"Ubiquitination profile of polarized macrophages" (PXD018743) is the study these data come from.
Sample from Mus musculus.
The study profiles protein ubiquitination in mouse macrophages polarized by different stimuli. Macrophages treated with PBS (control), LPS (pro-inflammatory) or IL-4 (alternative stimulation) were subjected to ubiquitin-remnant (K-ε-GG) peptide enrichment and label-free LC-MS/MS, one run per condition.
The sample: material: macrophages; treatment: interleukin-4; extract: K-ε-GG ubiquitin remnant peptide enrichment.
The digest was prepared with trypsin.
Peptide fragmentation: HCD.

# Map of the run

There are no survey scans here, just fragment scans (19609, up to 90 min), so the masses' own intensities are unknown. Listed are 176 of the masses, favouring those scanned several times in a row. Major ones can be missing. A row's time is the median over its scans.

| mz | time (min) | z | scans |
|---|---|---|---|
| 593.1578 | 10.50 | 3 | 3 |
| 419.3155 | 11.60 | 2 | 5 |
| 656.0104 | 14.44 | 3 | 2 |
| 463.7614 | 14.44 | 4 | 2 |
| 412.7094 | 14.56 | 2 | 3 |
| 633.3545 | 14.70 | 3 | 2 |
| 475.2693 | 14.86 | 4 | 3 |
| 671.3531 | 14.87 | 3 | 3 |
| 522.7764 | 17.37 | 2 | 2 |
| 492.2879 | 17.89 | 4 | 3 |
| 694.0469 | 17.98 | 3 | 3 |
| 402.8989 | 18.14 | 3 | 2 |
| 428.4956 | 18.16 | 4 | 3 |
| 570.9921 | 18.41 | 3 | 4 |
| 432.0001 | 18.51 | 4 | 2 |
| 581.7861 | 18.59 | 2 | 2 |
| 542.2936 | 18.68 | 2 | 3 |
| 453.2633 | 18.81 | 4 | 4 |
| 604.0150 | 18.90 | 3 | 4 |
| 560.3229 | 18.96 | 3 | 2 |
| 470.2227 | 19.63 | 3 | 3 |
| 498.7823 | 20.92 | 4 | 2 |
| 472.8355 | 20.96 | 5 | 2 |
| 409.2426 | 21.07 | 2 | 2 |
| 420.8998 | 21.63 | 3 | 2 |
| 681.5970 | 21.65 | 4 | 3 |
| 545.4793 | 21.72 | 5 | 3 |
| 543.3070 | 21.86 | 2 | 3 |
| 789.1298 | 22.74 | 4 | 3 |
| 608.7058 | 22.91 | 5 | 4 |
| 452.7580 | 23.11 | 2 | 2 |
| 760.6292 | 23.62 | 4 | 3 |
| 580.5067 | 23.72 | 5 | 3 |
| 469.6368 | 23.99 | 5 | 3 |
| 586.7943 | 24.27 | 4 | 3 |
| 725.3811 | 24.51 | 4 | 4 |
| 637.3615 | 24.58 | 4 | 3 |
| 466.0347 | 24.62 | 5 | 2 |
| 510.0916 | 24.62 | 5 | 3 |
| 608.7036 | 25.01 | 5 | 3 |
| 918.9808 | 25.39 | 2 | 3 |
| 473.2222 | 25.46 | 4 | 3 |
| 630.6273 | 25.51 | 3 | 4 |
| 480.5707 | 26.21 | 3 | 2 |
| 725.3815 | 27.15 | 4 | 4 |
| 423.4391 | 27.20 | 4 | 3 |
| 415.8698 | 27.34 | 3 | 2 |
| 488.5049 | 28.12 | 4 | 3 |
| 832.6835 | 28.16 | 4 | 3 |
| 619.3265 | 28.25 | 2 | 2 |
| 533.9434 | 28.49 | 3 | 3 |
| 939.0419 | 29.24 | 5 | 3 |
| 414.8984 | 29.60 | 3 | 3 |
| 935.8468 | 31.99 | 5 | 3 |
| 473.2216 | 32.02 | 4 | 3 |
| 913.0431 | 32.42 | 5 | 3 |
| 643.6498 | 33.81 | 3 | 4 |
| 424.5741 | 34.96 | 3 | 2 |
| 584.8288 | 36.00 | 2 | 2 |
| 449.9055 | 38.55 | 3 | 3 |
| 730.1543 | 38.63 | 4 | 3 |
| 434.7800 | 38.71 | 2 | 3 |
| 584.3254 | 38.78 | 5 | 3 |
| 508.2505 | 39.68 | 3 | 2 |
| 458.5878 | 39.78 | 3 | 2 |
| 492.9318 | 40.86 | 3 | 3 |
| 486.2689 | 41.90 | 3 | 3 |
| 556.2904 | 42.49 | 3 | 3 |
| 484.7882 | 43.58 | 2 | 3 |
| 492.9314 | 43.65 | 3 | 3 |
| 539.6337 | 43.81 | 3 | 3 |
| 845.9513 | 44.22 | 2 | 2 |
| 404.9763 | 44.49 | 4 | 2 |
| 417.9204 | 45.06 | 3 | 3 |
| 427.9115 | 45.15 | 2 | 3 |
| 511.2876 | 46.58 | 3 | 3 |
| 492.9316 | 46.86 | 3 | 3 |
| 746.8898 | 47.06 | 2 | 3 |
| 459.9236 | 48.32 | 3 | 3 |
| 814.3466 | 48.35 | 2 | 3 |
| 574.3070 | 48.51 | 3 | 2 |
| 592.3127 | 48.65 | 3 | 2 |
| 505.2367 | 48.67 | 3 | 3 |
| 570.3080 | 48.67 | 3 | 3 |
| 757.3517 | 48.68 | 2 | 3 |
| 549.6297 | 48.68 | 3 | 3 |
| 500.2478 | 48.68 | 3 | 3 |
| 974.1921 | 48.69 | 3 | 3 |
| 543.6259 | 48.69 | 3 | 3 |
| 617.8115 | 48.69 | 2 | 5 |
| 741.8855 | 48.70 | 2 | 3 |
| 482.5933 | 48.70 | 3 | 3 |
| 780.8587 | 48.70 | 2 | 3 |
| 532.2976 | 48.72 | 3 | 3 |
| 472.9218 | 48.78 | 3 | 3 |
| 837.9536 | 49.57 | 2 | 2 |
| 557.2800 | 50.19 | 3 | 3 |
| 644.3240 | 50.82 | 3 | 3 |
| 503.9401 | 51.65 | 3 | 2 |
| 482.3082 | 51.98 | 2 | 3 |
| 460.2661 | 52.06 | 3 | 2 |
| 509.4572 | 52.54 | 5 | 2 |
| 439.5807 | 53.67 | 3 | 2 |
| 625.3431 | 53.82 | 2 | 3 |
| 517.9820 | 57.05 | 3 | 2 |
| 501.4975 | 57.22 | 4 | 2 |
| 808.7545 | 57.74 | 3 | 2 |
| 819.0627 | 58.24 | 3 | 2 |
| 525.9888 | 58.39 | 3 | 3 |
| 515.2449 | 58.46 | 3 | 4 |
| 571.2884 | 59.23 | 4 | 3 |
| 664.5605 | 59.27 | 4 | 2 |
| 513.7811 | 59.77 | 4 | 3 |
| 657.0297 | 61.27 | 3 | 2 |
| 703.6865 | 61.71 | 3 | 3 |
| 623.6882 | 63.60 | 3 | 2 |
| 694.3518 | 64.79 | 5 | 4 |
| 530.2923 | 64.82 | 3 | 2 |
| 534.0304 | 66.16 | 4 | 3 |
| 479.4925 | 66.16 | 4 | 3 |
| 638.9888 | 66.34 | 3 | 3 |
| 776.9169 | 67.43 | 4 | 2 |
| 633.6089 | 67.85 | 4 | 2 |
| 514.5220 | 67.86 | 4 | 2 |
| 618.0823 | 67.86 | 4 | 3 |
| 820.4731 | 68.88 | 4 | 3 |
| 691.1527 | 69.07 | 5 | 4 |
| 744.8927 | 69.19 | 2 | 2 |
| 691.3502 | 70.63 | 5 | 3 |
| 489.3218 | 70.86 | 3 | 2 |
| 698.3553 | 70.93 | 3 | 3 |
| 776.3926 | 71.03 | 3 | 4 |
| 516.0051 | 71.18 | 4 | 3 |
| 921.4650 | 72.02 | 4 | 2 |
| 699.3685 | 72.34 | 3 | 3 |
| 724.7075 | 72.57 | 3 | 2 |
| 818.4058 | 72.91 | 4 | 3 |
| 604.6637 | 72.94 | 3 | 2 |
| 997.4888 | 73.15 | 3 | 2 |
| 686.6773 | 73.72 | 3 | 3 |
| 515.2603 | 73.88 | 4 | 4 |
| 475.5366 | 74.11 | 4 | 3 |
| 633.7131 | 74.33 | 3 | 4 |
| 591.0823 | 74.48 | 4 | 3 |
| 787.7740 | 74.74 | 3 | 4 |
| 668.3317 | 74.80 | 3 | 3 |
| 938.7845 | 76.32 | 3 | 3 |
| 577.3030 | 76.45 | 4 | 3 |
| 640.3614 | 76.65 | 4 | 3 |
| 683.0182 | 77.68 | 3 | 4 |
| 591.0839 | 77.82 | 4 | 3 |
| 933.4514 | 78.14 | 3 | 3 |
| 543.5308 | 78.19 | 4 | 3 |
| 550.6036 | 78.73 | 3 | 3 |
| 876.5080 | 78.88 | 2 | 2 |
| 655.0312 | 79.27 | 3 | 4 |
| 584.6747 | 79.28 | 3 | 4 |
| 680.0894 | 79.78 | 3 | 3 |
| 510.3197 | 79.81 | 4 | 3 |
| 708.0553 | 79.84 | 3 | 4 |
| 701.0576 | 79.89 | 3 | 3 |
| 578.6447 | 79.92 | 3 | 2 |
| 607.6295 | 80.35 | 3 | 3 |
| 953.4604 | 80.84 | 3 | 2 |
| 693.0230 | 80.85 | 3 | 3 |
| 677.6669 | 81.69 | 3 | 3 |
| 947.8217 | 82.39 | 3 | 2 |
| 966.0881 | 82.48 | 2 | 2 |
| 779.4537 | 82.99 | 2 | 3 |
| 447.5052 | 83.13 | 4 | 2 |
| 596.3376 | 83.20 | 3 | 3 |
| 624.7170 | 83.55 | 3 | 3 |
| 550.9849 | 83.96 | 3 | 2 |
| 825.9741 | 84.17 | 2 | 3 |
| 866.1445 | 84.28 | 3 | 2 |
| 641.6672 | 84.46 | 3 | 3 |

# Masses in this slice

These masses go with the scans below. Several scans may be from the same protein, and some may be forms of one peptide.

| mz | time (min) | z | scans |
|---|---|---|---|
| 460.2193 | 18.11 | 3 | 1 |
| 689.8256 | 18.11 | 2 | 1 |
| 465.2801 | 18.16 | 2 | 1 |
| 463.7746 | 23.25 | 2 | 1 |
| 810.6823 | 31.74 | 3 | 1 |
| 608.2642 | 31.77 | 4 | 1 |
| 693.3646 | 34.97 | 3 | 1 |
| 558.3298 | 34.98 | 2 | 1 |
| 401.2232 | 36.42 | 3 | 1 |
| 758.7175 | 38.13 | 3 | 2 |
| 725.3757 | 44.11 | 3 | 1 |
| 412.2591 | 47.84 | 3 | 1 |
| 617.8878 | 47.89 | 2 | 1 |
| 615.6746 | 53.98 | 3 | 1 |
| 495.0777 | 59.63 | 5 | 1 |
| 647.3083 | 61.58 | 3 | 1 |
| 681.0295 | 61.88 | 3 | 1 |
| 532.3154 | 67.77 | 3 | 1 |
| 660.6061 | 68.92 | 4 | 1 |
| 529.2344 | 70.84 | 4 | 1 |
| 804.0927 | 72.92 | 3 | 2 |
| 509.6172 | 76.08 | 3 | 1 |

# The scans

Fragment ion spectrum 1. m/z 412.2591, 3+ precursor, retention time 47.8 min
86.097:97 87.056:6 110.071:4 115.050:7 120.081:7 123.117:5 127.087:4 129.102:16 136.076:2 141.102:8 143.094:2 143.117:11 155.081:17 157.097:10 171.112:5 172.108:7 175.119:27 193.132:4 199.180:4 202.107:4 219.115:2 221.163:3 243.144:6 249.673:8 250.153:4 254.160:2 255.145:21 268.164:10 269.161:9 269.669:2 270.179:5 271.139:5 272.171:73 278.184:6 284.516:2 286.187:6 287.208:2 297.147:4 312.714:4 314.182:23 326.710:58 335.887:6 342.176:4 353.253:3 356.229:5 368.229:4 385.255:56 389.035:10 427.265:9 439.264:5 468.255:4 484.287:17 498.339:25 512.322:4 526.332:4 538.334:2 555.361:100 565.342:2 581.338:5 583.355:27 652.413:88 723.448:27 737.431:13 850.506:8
Peaks accounted for:
y1: 175.119
y2: 272.171
y3: 385.255
y3^2: 193.132
y4: 498.339
y4^2: 249.673
y5: 555.361
y5^2: 278.184
y6: 652.413
y6^2: 326.710
y7: 723.448
b2: 157.097
b3: 270.179
b4: 512.322
b5: 583.355
b7: 737.431
b8: 850.506
y2-H2O: 254.160
y2-NH3: 255.145
y3-NH3: 368.229
y5-NH3: 538.334
y5-NH3^2: 269.669
b5-H2O: 565.342
a2: 129.102
int. PG-CO: 127.087
int. GL-CO: 143.117
int. PG: 155.081
int. GL: 171.112
int. PGI: 268.164
int. K(+114.04)A-CO: 286.187
int. K(+114.04)A: 314.182
int. LK(+114.04): 356.229
int. LK(+114.04)A: 427.265
int. K(+114.04)APG: 468.255
int. GLK(+114.04)A: 484.287
imm(L/I): 86.097
Suggested sequence: VGLK(+114.04)APGIIPR
Estimated probability: 0.99
Protein: ATP synthase F(1) complex subunit alpha, mitochondrial (Atp5f1a, Q03265)

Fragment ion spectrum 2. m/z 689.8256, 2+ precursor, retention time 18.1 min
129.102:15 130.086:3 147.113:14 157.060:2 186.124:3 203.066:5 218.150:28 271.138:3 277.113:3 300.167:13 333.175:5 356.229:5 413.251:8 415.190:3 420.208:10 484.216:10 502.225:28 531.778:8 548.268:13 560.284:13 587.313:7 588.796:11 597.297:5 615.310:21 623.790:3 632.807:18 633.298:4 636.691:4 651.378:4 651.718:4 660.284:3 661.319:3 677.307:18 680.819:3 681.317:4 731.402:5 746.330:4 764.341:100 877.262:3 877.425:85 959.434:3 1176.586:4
Peaks accounted for:
y1: 147.113
y2: 218.150
y3: 333.175
y4: 420.208
y5: 548.268
y6: 677.307
y7: 764.341
y8: 877.425
y9^2: 560.284
y10: 1176.586
y10^2: 588.796
b2: 203.066
b4: 502.225
b5: 615.310
b8: 959.434
y1-H2O: 129.102
y1-NH3: 130.086
y6-NH3: 660.284
y7-H2O: 746.330
b4-H2O: 484.216
b5-H2O: 597.297
a5: 587.313
precursor-H2O^2: 680.819
precursor-NH3^2: 681.317
int. GK(+114.04): 300.167
int. K(+114.04)I: 356.229
int. GK(+114.04)I: 413.251
int. DGK(+114.04): 415.190
Suggested sequence: SDGK(+114.04)ISEQSDAK
Estimated probability: 0.99
Protein: ATP synthase F(1) complex subunit alpha, mitochondrial (Atp5f1a, Q03265)

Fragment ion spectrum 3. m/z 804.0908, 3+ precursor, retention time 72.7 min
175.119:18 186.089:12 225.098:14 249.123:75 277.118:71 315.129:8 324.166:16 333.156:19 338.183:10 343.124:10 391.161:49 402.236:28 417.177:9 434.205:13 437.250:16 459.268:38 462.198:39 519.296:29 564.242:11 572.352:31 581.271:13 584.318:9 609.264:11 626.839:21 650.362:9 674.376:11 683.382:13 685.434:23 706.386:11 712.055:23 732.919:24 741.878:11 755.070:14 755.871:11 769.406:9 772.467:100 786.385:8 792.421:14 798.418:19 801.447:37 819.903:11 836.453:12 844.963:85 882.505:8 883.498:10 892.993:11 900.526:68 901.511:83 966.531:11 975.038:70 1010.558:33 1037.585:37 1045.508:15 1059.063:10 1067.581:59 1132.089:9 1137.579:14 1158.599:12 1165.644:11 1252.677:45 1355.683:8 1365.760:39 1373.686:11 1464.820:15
Peaks accounted for:
y1: 175.119
y4: 459.268
y5: 572.352
y6: 685.434
y7: 772.467
y8: 900.526
y9: 1037.585
y9^2: 519.296
y10: 1165.644
y11: 1252.677
y11^2: 626.839
y12: 1365.760
y12^2: 683.382
y13: 1464.820
y13^2: 732.919
y14^2: 801.447
y15^2: 844.963
y16^2: 901.511
y17^2: 975.038
y18^2: 1010.558
y19^2: 1067.581
y19^3: 712.055
y20^3: 755.070
b2: 277.118
b3: 391.161
b4: 462.198
b5: 609.264
b9: 1045.508
b10: 1158.599
b12: 1373.686
b13^2: 755.871
b14^2: 819.903
y8-NH3: 883.498
y12-H2O^2: 674.376
y15-NH3^2: 836.453
y16-NH3^2: 892.993
y17-NH3^2: 966.531
y19-NH3^2: 1059.063
b12-H2O: 1355.683
a2: 249.123
a4: 434.205
a5: 581.271
precursor-NH3^3: 798.418
int. NA: 186.089
int. SH: 225.098
int. ENA: 315.129
int. SHV: 324.166
int. NAF: 333.156
int. LSH: 338.183
int. LSHV: 437.250
Suggested sequence: FENAFLSHVISQHQSLLGNIR
Estimated probability: 0.99
Protein: ATP synthase F(1) complex subunit alpha, mitochondrial (Atp5f1a, Q03265)

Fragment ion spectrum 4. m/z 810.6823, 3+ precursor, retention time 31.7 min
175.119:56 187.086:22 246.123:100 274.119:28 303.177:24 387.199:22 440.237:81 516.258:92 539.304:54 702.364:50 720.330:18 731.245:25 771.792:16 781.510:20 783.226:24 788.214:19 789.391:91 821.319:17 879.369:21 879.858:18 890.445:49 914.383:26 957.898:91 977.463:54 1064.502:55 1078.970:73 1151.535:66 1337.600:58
Peaks accounted for:
y1: 175.119
y2: 303.177
y3: 440.237
y4: 539.304
y5: 702.364
y6: 789.391
y7: 890.445
y8: 977.463
y9: 1064.502
y10: 1151.535
y12: 1337.600
y16^2: 914.383
y17^2: 957.898
y18^2: 1078.970
b2: 274.119
b3: 516.258
b14^2: 821.319
a2: 246.123
Suggested sequence: SWK(+114.04)SSC(+57.02)NEGESSSTSYVHQR
Estimated probability: 0.99
Protein: MAX gene-associated protein (Mga, A2AWL7)

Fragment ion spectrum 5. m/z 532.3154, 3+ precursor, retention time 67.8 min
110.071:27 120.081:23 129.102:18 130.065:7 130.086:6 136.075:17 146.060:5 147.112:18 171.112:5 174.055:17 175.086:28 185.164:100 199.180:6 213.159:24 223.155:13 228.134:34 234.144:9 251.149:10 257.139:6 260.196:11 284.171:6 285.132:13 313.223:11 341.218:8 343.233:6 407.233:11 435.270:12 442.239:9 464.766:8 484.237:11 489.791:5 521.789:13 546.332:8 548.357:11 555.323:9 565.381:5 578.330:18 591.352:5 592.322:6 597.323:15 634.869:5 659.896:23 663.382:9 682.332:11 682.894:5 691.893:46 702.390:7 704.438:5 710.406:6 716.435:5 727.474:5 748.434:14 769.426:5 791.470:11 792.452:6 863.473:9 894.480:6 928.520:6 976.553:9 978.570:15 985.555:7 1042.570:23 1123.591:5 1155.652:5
Peaks accounted for:
y1: 147.112
y2: 260.196
y3: 407.233
y5: 591.352
y6: 704.438
y7: 791.470
y8: 928.520
y8^2: 464.766
y9: 985.555
y10: 1042.570
y10^2: 521.789
y11: 1155.652
y11^2: 578.330
y12^2: 634.869
y13^2: 663.382
y14^2: 691.893
y15^2: 748.434
b2: 213.159
y1-H2O: 129.102
y1-NH3: 130.086
y3-CH4SO: 343.233
y7-CH4SO: 727.474
y10-CH4SO: 978.570
y10-CH4SO^2: 489.791
y11-CH4SO^2: 546.332
y14-CH4SO^2: 659.896
y14-H2O^2: 682.894
y15-CH4SO^2: 716.435
a2: 185.164
int. LG: 171.112
int. LGG: 228.134
int. LGGL: 341.218
imm(H): 110.071
Suggested sequence: VLGGLLGGHSLAIM(+15.99)LK
Estimated probability: 0.99
Protein: ER degradation-enhancing alpha-mannosidase-like protein 3 (Edem3, Q2HXL6)

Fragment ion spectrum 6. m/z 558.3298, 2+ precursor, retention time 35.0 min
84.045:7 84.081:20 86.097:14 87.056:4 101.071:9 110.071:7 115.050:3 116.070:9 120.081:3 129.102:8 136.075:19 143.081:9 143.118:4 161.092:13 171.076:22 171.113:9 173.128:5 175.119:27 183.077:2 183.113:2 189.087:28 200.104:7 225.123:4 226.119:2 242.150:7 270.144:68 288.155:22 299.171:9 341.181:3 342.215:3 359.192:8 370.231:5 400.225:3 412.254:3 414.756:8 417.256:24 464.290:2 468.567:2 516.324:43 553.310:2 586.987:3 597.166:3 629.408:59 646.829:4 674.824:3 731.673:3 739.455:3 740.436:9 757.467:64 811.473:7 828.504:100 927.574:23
Peaks accounted for:
y1: 175.119
y2: 417.256
y3: 516.324
y4: 629.408
y5: 757.467
y6: 828.504
y6^2: 414.756
y7: 927.574
y7^2: 464.290
b2: 189.087
b3: 288.155
b4: 359.192
y5-NH3: 740.436
y6-NH3: 811.473
b2-H2O: 171.076
b3-H2O: 270.144
b4-H2O: 341.181
a2: 161.092
int. VA-CO: 143.118
int. VA: 171.113
int. AQ: 200.104
int. QL: 242.150
int. VAQ: 299.171
int. VK(+114.04): 342.215
int. VAQL: 412.254
imm(Q-NH3): 84.045
imm(L/I): 86.097
imm(Q): 101.071
Suggested sequence: STVAQLVK(+114.04)R
Estimated probability: 0.99
Protein: ATP synthase F(1) complex subunit alpha, mitochondrial (Atp5f1a, Q03265)

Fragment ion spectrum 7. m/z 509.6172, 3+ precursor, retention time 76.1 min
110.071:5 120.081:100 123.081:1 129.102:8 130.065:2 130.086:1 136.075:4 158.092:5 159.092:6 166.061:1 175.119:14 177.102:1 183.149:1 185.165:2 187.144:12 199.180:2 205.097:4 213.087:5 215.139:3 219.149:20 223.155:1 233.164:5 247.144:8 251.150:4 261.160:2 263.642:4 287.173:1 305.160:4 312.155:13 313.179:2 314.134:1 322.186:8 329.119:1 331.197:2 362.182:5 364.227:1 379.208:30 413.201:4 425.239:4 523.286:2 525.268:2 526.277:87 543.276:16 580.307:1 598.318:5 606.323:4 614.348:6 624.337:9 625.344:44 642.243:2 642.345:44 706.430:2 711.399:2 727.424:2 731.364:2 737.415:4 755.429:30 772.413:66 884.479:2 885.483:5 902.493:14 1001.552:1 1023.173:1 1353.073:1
Peaks accounted for:
y1: 175.119
y2: 322.186
y3: 379.208
y4: 526.277
y4^2: 263.642
y5: 625.344
y5^2: 313.179
y6: 772.413
b3: 331.197
b5: 543.276
b6: 642.345
b7: 755.429
b8: 902.493
y1-NH3: 158.092
y2-NH3: 305.160
y3-NH3: 362.182
b5-H2O: 525.268
b6-H2O: 624.337
b7-H2O: 737.415
b8-H2O: 884.479
a6: 614.348
int. FG-CO: 177.102
int. FG: 205.097
int. PD: 213.087
int. FV-CO: 219.149
int. IF-CO: 233.164
int. FV: 247.144
int. IF: 261.160
int. PDV: 312.155
int. TPD: 314.134
int. TPDV: 413.201
int. PDVI: 425.239
imm(F): 120.081
Suggested sequence: KTTPDVIFVFGFR
Estimated probability: 0.99
Protein: Small ribosomal subunit protein eS24 (Rps24, P62849)

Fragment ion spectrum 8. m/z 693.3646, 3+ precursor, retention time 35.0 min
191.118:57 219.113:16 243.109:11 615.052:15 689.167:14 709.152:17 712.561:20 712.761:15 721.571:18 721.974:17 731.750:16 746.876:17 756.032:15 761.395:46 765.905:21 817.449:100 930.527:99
Peaks accounted for:
y8: 817.449
y9: 930.527
y14^2: 765.905
b2: 219.113
b6: 761.395
a2: 191.118
int. NQ: 243.109
Suggested sequence: FASK(+114.04)VNQC(+57.02)VIGTAQANKK
Estimated probability: 0.90
Protein: Kinesin-like protein KIFC1 (Kifc1, Q9QWT9)

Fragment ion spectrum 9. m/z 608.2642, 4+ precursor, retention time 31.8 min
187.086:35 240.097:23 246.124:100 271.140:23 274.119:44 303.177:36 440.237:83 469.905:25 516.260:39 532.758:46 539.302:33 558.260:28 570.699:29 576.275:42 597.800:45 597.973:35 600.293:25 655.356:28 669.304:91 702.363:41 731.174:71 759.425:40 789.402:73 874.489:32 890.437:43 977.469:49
Same neutral mass as scan 4, in a different charge state and at about the same time. Shared peaks include scan 4's b3, y2, y3, y4, y5, y6, y7 and y8.
Peaks accounted for:
y2: 303.177
y3: 440.237
y4: 539.302
y5: 702.363
y6: 789.402
y7: 890.437
y8: 977.469
y9^2: 532.758
y10^2: 576.275
y12^2: 669.304
b2: 274.119
b3: 516.260
a2: 246.124
Suggested sequence: SWK(+114.04)SSC(+57.02)NEGESSSTSYVHQR
Estimated probability: 0.99
Protein: MAX gene-associated protein (Mga, A2AWL7)

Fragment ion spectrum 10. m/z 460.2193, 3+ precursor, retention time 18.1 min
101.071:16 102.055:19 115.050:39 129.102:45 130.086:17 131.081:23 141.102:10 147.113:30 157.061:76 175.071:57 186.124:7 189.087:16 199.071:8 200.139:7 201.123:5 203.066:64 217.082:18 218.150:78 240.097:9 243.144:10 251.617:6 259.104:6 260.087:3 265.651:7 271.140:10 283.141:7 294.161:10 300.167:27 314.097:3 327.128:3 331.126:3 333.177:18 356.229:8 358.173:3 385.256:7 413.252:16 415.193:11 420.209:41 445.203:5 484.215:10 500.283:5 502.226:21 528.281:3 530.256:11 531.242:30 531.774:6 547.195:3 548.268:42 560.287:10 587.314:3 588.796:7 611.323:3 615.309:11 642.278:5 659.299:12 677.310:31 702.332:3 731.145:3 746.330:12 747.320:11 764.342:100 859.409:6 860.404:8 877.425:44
The same neutral mass as scan 2, at another charge and at about the same time. The peaks in common include that scan's y3, y4, y5, y6, y7, y8, y9^2 and y10^2.
Peaks accounted for:
y1: 147.113
y2: 218.150
y3: 333.177
y4: 420.209
y5: 548.268
y6: 677.310
y7: 764.342
y8: 877.425
y9^2: 560.287
y10^2: 588.796
b2: 203.066
b3: 260.087
b4: 502.226
b4^2: 251.617
b5: 615.309
y1-H2O: 129.102
y1-NH3: 130.086
y2-H2O: 200.139
y2-NH3: 201.123
y5-H2O: 530.256
y5-NH3: 531.242
y6-H2O: 659.299
y7-H2O: 746.330
y7-NH3: 747.320
y8-H2O: 859.409
y8-NH3: 860.404
b4-H2O: 484.215
a2: 175.071
a5: 587.314
int. SE-CO: 189.087
int. SE-H2O: 199.071
int. SE: 217.082
int. GK(+114.04): 300.167
int. QSD: 331.126
int. K(+114.04)I: 356.229
int. GK(+114.04)I: 413.252
int. DGK(+114.04): 415.193
int. GK(+114.04)IS: 500.283
int. DGK(+114.04)I: 528.281
imm(Q): 101.071
imm(E): 102.055
Suggested sequence: SDGK(+114.04)ISEQSDAK
Estimated probability: 0.99
Protein: ATP synthase F(1) complex subunit alpha, mitochondrial (Atp5f1a, Q03265)

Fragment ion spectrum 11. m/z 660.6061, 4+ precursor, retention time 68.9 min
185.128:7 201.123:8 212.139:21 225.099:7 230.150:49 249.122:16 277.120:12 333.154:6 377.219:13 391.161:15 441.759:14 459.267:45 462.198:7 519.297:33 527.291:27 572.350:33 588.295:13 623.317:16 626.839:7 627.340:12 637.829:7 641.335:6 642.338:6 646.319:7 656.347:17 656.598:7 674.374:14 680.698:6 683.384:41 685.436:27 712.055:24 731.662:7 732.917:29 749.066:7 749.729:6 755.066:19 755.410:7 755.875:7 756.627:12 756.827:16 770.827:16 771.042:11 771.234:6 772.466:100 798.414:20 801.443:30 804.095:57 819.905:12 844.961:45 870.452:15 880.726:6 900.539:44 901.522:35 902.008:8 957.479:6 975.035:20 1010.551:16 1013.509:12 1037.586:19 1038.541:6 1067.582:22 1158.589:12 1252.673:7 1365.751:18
Relative to scan 3, the neutral mass is about 229.14 Da heavier. The peaks in common include that scan's y13^2, y14^2, y15^2, y17^2, y18^2, y19^2, y19^3 and y20^3. Moved by the same mass, divided by the ion's charge: scan 3's b13^2 to 870.452 (b15^2 here).
Peaks accounted for:
y4: 459.267
y5: 572.350
y6: 685.436
y7: 772.466
y8: 900.539
y9: 1037.586
y9^2: 519.297
y11: 1252.673
y11^2: 626.839
y12: 1365.751
y12^2: 683.384
y13^2: 732.917
y14^2: 801.443
y15^2: 844.961
y17^2: 975.035
y18^2: 1010.551
y19^2: 1067.582
y19^3: 712.055
y20^3: 755.066
y21^3: 804.095
b2: 230.150
b3: 377.219
b9: 1038.541
b10^2: 588.295
b11^2: 637.829
b15^2: 870.452
b16^3: 623.317
y8-H2O^2: 441.759
y12-H2O^2: 674.374
b2-H2O: 212.139
precursor-NH3^4: 656.347
int. LS: 201.123
int. SH: 225.099
int. FE-CO: 249.122
int. FE: 277.120
int. NAF: 333.154
int. FEN: 391.161
int. FENA: 462.198
precursor-NH3^4 iso1: 656.598
Suggested sequence: TKFENAFLSHVISQHQSLLGNIR
Estimated probability: 0.99
Protein: ATP synthase F(1) complex subunit alpha, mitochondrial (Atp5f1a, Q03265)

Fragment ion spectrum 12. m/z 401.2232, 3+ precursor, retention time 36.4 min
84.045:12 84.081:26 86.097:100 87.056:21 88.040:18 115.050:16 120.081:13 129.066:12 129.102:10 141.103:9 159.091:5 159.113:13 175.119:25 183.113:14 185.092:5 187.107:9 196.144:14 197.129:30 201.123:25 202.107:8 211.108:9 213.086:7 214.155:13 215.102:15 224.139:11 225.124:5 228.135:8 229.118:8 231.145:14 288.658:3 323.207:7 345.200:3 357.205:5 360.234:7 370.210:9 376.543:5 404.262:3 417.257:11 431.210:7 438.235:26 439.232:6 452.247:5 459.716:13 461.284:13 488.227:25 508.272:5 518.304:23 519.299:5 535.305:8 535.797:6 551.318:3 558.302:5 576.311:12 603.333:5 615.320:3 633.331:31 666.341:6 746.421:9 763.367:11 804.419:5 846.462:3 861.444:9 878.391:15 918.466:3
Peaks accounted for:
y1: 175.119
y2: 417.257
y3: 518.304
y4: 633.331
y5: 746.421
y6: 861.444
y4-H2O: 615.320
b2-H2O: 224.139
b2-NH3: 225.124
b3-H2O: 323.207
b4-H2O: 438.235
b5-H2O: 551.318
b6-H2O: 666.341
a2: 214.155
imm(Q-NH3): 84.045
imm(L/I): 86.097
imm(D): 88.040
Suggested sequence: QIVDLDTK(+114.04)R
Estimated probability: 0.99
Protein: p53 and DNA damage-regulated protein 1 (Pdrg1, P59048)

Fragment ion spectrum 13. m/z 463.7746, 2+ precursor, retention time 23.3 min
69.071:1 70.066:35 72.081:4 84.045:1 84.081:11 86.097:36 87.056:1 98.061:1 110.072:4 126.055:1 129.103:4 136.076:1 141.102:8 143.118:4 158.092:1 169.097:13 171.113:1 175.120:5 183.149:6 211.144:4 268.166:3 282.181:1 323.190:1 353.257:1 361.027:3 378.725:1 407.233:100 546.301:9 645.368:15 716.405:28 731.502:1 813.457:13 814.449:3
Peaks accounted for:
y1: 175.120
y3: 546.301
y4: 645.368
y4^2: 323.190
y5: 716.405
y6: 813.457
y6^2: 407.233
b2: 211.144
b3: 282.181
y1-NH3: 158.092
a2: 183.149
int. PA-CO: 141.102
int. AV-CO: 143.118
int. PA: 169.097
int. AV: 171.113
int. PAV: 268.166
imm(P): 70.066
imm(V): 72.081
imm(E-H2O): 84.045
imm(L/I): 86.097
Suggested sequence: IPAVK(+114.04)ER
Estimated probability: 0.99
Protein: Heat shock protein 105 kDa (Hsph1, Q61699)

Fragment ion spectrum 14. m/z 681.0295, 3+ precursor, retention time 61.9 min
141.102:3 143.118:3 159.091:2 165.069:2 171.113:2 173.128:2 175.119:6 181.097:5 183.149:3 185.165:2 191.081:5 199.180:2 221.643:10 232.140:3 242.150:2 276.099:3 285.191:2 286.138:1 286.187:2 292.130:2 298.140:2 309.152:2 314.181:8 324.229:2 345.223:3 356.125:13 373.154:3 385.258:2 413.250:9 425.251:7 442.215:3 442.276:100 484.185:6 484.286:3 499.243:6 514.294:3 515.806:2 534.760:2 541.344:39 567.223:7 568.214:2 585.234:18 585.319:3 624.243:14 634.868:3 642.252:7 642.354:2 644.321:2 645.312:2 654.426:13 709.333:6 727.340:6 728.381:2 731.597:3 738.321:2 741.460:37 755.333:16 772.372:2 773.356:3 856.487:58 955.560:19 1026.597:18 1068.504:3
Peaks accounted for:
y1: 175.119
y2: 232.140
y3: 345.223
y4: 442.276
y4^2: 221.643
y5: 541.344
y6: 654.426
y7: 741.460
y8: 856.487
y9: 955.560
y10: 1026.597
y11^2: 634.868
y4-NH3: 425.251
b3-H2O: 356.125
b4-H2O: 484.185
b5-H2O: 585.234
b6-H2O: 642.252
b7-H2O: 755.333
b8-H2O^2: 499.243
b9-H2O: 1068.504
b9-H2O^2: 534.760
int. GI-CO: 143.118
int. GI: 171.113
int. M(+15.99)Q: 276.099
int. AVD: 286.138
int. K(+114.04)A-CO: 286.187
int. K(+114.04)A: 314.181
int. PM(+15.99)Q: 373.154
int. GIK(+114.04): 413.250
int. GIK(+114.04)A: 484.286
int. TGIK(+114.04): 514.294
Suggested sequence: EPM(+15.99)QTGIK(+114.04)AVDSLVPIGR
Estimated probability: 0.80
Competing matches: EPM(+15.99)QTGLK(+114.04)AVDSLVPIGR, 0.15
Protein: ATP synthase F(1) complex subunit alpha, mitochondrial (Atp5f1a, Q03265)

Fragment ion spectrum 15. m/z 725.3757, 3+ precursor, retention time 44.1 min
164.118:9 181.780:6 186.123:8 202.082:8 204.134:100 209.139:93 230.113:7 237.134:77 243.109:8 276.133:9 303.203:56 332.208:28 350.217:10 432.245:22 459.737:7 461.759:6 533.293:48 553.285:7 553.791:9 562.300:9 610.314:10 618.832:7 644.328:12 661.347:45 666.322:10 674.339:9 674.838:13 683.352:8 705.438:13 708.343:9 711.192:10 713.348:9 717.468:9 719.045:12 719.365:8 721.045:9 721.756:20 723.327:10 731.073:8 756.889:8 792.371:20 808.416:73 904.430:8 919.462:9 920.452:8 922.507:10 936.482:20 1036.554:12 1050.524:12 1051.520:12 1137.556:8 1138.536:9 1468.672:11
Peaks accounted for: no ion series assigned
Suggested sequence: not identified

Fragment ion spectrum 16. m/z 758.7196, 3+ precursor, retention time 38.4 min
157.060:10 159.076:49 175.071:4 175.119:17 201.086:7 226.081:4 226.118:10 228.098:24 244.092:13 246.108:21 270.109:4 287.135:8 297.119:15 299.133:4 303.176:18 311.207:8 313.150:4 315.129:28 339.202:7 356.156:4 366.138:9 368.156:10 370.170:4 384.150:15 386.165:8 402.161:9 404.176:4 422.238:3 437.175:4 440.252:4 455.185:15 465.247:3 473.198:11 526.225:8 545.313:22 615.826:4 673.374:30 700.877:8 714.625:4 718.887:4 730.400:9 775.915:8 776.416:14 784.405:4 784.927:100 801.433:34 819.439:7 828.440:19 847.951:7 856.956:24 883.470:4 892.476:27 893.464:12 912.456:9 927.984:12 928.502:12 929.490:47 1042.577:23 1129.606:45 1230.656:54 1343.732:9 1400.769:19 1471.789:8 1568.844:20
Peaks accounted for:
y1: 175.119
y2: 303.176
y3: 545.313
y4: 673.374
y5: 801.433
y6: 929.490
y6^2: 465.247
y7: 1042.577
y8: 1129.606
y9: 1230.656
y9^2: 615.826
y10: 1343.732
y11: 1400.769
y11^2: 700.877
y12: 1471.789
y13: 1568.844
y13^2: 784.927
y14^2: 828.440
y15^2: 856.956
y16^2: 892.476
y17^2: 927.984
b2: 159.076
b3: 246.108
y5-NH3: 784.405
y6-NH3: 912.456
y13-H2O^2: 775.915
y13-NH3^2: 776.416
y14-H2O^2: 819.439
y15-H2O^2: 847.951
y16-H2O^2: 883.470
b3-H2O: 228.098
b4-H2O: 315.129
b5-H2O: 402.161
b6-H2O: 473.198
int. SS-H2O: 157.060
int. SS: 175.071
int. PAG: 226.118
int. SAAG: 287.135
int. AGSP: 313.150
int. PAGL: 339.202
int. PAGLT: 440.252
Suggested sequence: SASSSAAGSPAGLTSLQQQK(+114.04)QR
Estimated probability: 0.99
Protein: Vacuolar protein sorting-associated protein 37A (Vps37a, Q8CHS8)

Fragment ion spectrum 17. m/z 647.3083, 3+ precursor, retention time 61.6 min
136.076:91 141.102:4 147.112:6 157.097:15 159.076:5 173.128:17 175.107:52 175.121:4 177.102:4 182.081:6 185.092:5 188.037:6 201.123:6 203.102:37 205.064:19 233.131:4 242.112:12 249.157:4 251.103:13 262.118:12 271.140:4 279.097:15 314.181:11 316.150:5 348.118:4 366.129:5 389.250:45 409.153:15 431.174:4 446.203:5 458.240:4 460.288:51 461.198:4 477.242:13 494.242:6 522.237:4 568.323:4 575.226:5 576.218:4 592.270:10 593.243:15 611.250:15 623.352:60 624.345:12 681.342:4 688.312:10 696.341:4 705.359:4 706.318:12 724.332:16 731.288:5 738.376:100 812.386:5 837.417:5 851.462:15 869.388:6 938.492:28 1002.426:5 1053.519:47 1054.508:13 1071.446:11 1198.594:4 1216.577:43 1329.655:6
Peaks accounted for:
y1: 147.112
y2: 389.250
y3: 460.288
y4: 623.352
y5: 738.376
y6: 851.462
y7: 938.492
y8: 1053.519
y9: 1216.577
y10: 1329.655
b2: 203.102
b6: 611.250
b7: 724.332
b9: 1002.426
b2-H2O: 185.092
b3-H2O: 242.112
b5-H2O: 446.203
b6-H2O: 593.243
b7-H2O: 706.318
b8-H2O: 869.388
b10-H2O: 1071.446
a2: 175.107
a7: 696.341
int. TG: 159.076
int. SL-CO: 173.128
int. SL: 201.123
int. GM(+15.99): 205.064
int. YD-CO: 251.103
int. GFG: 262.118
int. YD: 279.097
int. AK(+114.04): 314.181
int. DSL: 316.150
int. YDS-H2O: 348.118
int. YDS: 366.129
int. GFGM(+15.99): 409.153
int. DSLD: 431.174
int. YAK(+114.04): 477.242
int. DYAK(+114.04): 592.270
imm(Y): 136.076
Suggested sequence: TTGFGM(+15.99)IYDSLDYAK(+114.04)K
Estimated probability: 0.99
Protein: Small ribosomal subunit protein eS24 (Rps24, P62849)

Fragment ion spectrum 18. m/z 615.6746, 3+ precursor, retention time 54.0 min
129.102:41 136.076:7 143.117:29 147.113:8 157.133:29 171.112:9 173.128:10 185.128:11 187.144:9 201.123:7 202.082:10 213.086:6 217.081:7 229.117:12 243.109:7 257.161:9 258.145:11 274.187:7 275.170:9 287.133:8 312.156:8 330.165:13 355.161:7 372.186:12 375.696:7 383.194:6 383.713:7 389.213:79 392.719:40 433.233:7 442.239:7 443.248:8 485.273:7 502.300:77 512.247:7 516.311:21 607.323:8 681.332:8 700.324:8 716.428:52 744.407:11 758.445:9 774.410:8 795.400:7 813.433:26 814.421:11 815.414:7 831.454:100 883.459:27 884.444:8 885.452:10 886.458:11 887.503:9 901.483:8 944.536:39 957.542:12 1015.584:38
Peaks accounted for:
y1: 147.113
y2: 275.170
y3: 389.213
y4: 502.300
y6: 716.428
y7: 831.454
y8: 944.536
y9: 1015.584
b3: 287.133
b8: 901.483
y1-H2O: 129.102
y2-H2O: 257.161
y2-NH3: 258.145
y3-NH3: 372.186
y4-NH3: 485.273
y7-H2O: 813.433
y7-NH3: 814.421
b2-NH3: 213.086
b4-NH3: 512.247
b6-NH3: 700.324
b8-H2O: 883.459
b8-NH3: 884.444
b8-H2O^2: 442.239
int. IA-CO: 157.133
int. SI-CO: 173.128
int. IA: 185.128
int. SI: 201.123
int. DT: 217.081
int. ID: 229.117
int. NQ: 243.109
int. IDT-H2O: 312.156
int. IDT: 330.165
int. IDTI: 443.248
Suggested sequence: QTGK(+114.04)TSIAIDTIINQK
Estimated probability: 0.99
Protein: ATP synthase F(1) complex subunit alpha, mitochondrial (Atp5f1a, Q03265)

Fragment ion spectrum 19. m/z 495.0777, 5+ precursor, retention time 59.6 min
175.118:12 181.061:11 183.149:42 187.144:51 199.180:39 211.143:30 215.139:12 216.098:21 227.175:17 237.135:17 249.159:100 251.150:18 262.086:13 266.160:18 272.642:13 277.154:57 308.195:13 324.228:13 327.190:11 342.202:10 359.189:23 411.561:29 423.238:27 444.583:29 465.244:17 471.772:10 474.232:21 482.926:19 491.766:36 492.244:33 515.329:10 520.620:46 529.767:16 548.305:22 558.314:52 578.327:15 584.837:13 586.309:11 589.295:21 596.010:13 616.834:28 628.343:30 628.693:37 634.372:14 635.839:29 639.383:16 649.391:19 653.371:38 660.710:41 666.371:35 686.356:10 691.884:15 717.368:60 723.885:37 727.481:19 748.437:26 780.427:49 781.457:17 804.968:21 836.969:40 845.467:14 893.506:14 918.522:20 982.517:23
Peaks accounted for:
y1: 175.118
y6: 717.368
y6^2: 359.189
y7: 845.467
y7^2: 423.238
y8: 982.517
y8^2: 491.766
y9^2: 548.305
y10^2: 616.834
y10^3: 411.561
y11^2: 666.371
y11^3: 444.583
y12^2: 723.885
y12^3: 482.926
y13^2: 780.427
y13^3: 520.620
y14^2: 836.969
y14^3: 558.314
y15^2: 893.506
y15^3: 596.010
y17^3: 660.710
b2: 277.154
b4: 492.244
b5: 589.295
b6: 686.356
y6-CH4SO: 653.371
y6-CH4SO^2: 327.190
y8-CH4SO: 918.522
y10-CH4SO^2: 584.837
y11-CH4SO^2: 634.372
y12-CH4SO^2: 691.884
y14-CH4SO^2: 804.968
b4-H2O: 474.232
a2: 249.159
int. PL-CO: 183.149
int. LL-CO: 199.180
int. PL: 211.143
int. SQ: 216.098
int. LL: 227.175
int. VH: 237.135
int. HI: 251.150
int. HK: 266.160
int. PPL: 308.195
int. PLL: 324.228
int. LLD: 342.202
int. LDVH: 465.244
int. PPLLLD: 649.391
Suggested sequence: YISQPPLLLDVHIHKPM(+15.99)LNAR
Estimated probability: 0.99
Protein: ER degradation-enhancing alpha-mannosidase-like protein 3 (Edem3, Q2HXL6)

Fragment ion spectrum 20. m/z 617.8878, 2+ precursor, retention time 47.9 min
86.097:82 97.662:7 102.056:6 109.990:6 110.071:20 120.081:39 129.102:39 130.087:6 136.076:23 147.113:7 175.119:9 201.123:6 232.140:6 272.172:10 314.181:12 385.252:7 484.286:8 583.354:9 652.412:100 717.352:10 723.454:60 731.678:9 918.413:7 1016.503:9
The same neutral mass as scan 1, at another charge and at about the same time. Recurring here: that scan's b5, y1, y2, y3, y6 and y7.
Peaks accounted for:
y1: 175.119
y2: 272.172
y3: 385.252
y6: 652.412
y7: 723.454
b5: 583.354
a2: 129.102
int. K(+114.04)A: 314.181
int. GLK(+114.04)A: 484.286
imm(L/I): 86.097
Suggested sequence: VGLK(+114.04)APGIIPR
Estimated probability: 0.95
Protein: ATP synthase F(1) complex subunit alpha, mitochondrial (Atp5f1a, Q03265)

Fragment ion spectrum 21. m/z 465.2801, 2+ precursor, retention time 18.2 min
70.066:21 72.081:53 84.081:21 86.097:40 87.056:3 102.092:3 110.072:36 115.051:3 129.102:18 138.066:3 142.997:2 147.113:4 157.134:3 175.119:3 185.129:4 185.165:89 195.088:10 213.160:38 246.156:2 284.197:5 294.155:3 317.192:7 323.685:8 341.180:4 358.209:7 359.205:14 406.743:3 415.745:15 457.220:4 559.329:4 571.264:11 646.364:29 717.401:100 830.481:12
Peaks accounted for:
y1: 175.119
y2: 246.156
y3: 317.192
y4: 559.329
y5: 646.364
y5^2: 323.685
y6: 717.401
y6^2: 359.205
y7: 830.481
y7^2: 415.745
b2: 213.160
b3: 284.197
y7-H2O^2: 406.743
a2: 185.165
int. LA-CO: 157.134
int. LA: 185.129
imm(V): 72.081
imm(L/I): 86.097
Suggested sequence: VLASK(+114.04)AAR
Estimated probability: 0.99
Protein: Ribonucleoside-diphosphate reductase subunit M2 (Rrm2, P11157)
Likely interfering peptide: HGVYNPNK/2 at m/z 464.73, with y1 147.113, b2 195.088, b3 294.155, y3 358.209, b4 457.220, b5 571.264

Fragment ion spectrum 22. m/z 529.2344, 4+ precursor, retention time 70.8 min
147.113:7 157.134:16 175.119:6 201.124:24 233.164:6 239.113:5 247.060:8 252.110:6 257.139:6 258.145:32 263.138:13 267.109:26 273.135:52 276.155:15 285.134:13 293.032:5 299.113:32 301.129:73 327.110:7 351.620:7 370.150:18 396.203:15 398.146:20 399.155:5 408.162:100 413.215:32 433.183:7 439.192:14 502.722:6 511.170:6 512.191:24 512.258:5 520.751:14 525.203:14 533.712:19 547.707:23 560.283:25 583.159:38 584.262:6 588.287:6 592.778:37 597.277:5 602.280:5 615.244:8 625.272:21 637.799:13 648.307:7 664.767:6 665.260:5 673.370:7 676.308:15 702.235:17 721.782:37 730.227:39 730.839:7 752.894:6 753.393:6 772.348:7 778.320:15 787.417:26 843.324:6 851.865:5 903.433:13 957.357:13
Peaks accounted for: no ion series assigned
Suggested sequence: no peptide assigned

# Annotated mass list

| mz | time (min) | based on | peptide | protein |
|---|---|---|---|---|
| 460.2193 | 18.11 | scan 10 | SDGK(+114.04)ISEQSDAK | Atp5f1a |
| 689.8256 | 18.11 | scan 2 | SDGK(+114.04)ISEQSDAK | Atp5f1a |
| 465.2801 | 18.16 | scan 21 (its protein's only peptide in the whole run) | VLASK(+114.04)AAR | Rrm2 (rests on one peptide) |
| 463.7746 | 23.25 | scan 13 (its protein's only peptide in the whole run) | IPAVK(+114.04)ER | Hsph1 (rests on one peptide) |
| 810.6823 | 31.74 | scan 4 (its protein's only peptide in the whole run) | SWK(+114.04)SSC(+57.02)NEGESSSTSYVHQR | Mga (rests on one peptide) |
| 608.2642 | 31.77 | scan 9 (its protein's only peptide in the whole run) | SWK(+114.04)SSC(+57.02)NEGESSSTSYVHQR | Mga (rests on one peptide) |
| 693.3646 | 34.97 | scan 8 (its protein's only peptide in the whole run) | FASK(+114.04)VNQC(+57.02)VIGTAQANKK | Kifc1 (rests on one peptide) |
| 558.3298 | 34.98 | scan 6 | STVAQLVK(+114.04)R | Atp5f1a |
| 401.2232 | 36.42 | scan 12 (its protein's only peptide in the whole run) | QIVDLDTK(+114.04)R | Pdrg1 (rests on one peptide) |
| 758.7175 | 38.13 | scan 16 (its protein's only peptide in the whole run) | SASSSAAGSPAGLTSLQQQK(+114.04)QR | Vps37a (rests on one peptide) |
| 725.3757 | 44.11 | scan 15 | unknown | - |
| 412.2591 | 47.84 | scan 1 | VGLK(+114.04)APGIIPR | Atp5f1a |
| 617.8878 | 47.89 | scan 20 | VGLK(+114.04)APGIIPR | Atp5f1a |
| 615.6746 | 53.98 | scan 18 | QTGK(+114.04)TSIAIDTIINQK | Atp5f1a |
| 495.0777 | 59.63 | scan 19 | YISQPPLLLDVHIHKPM(+15.99)LNAR | Edem3 |
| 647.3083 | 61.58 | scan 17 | TTGFGM(+15.99)IYDSLDYAK(+114.04)K | Rps24 |
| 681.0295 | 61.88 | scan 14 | EPM(+15.99)QTGIK(+114.04)AVDSLVPIGR (I or L uncertain) | Atp5f1a |
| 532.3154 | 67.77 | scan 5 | VLGGLLGGHSLAIM(+15.99)LK | Edem3 |
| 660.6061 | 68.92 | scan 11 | TKFENAFLSHVISQHQSLLGNIR | Atp5f1a |
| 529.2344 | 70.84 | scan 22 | unknown | - |
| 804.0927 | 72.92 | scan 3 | FENAFLSHVISQHQSLLGNIR | Atp5f1a |
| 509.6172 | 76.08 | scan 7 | KTTPDVIFVFGFR | Rps24 |

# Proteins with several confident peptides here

- Scans 1, 2, 3, 6, 10, 11, 14, 18 and 20: 7 peptides of ATP synthase F(1) complex subunit alpha, mitochondrial (Atp5f1a, Q03265). These scans cover residues 172-182, 187-204, 215-230, 254-262 and 505-539 of its 553 residues.
- Scans 5 and 19: 2 peptides of ER degradation-enhancing alpha-mannosidase-like protein 3 (Edem3, Q2HXL6). These scans cover residues 152-167 and 326-346 of its 931 residues.
- Scans 7 and 17: 2 peptides of Small ribosomal subunit protein eS24 (Rps24, P62849). These scans cover residues 49-61 and 69-84 of its 133 residues.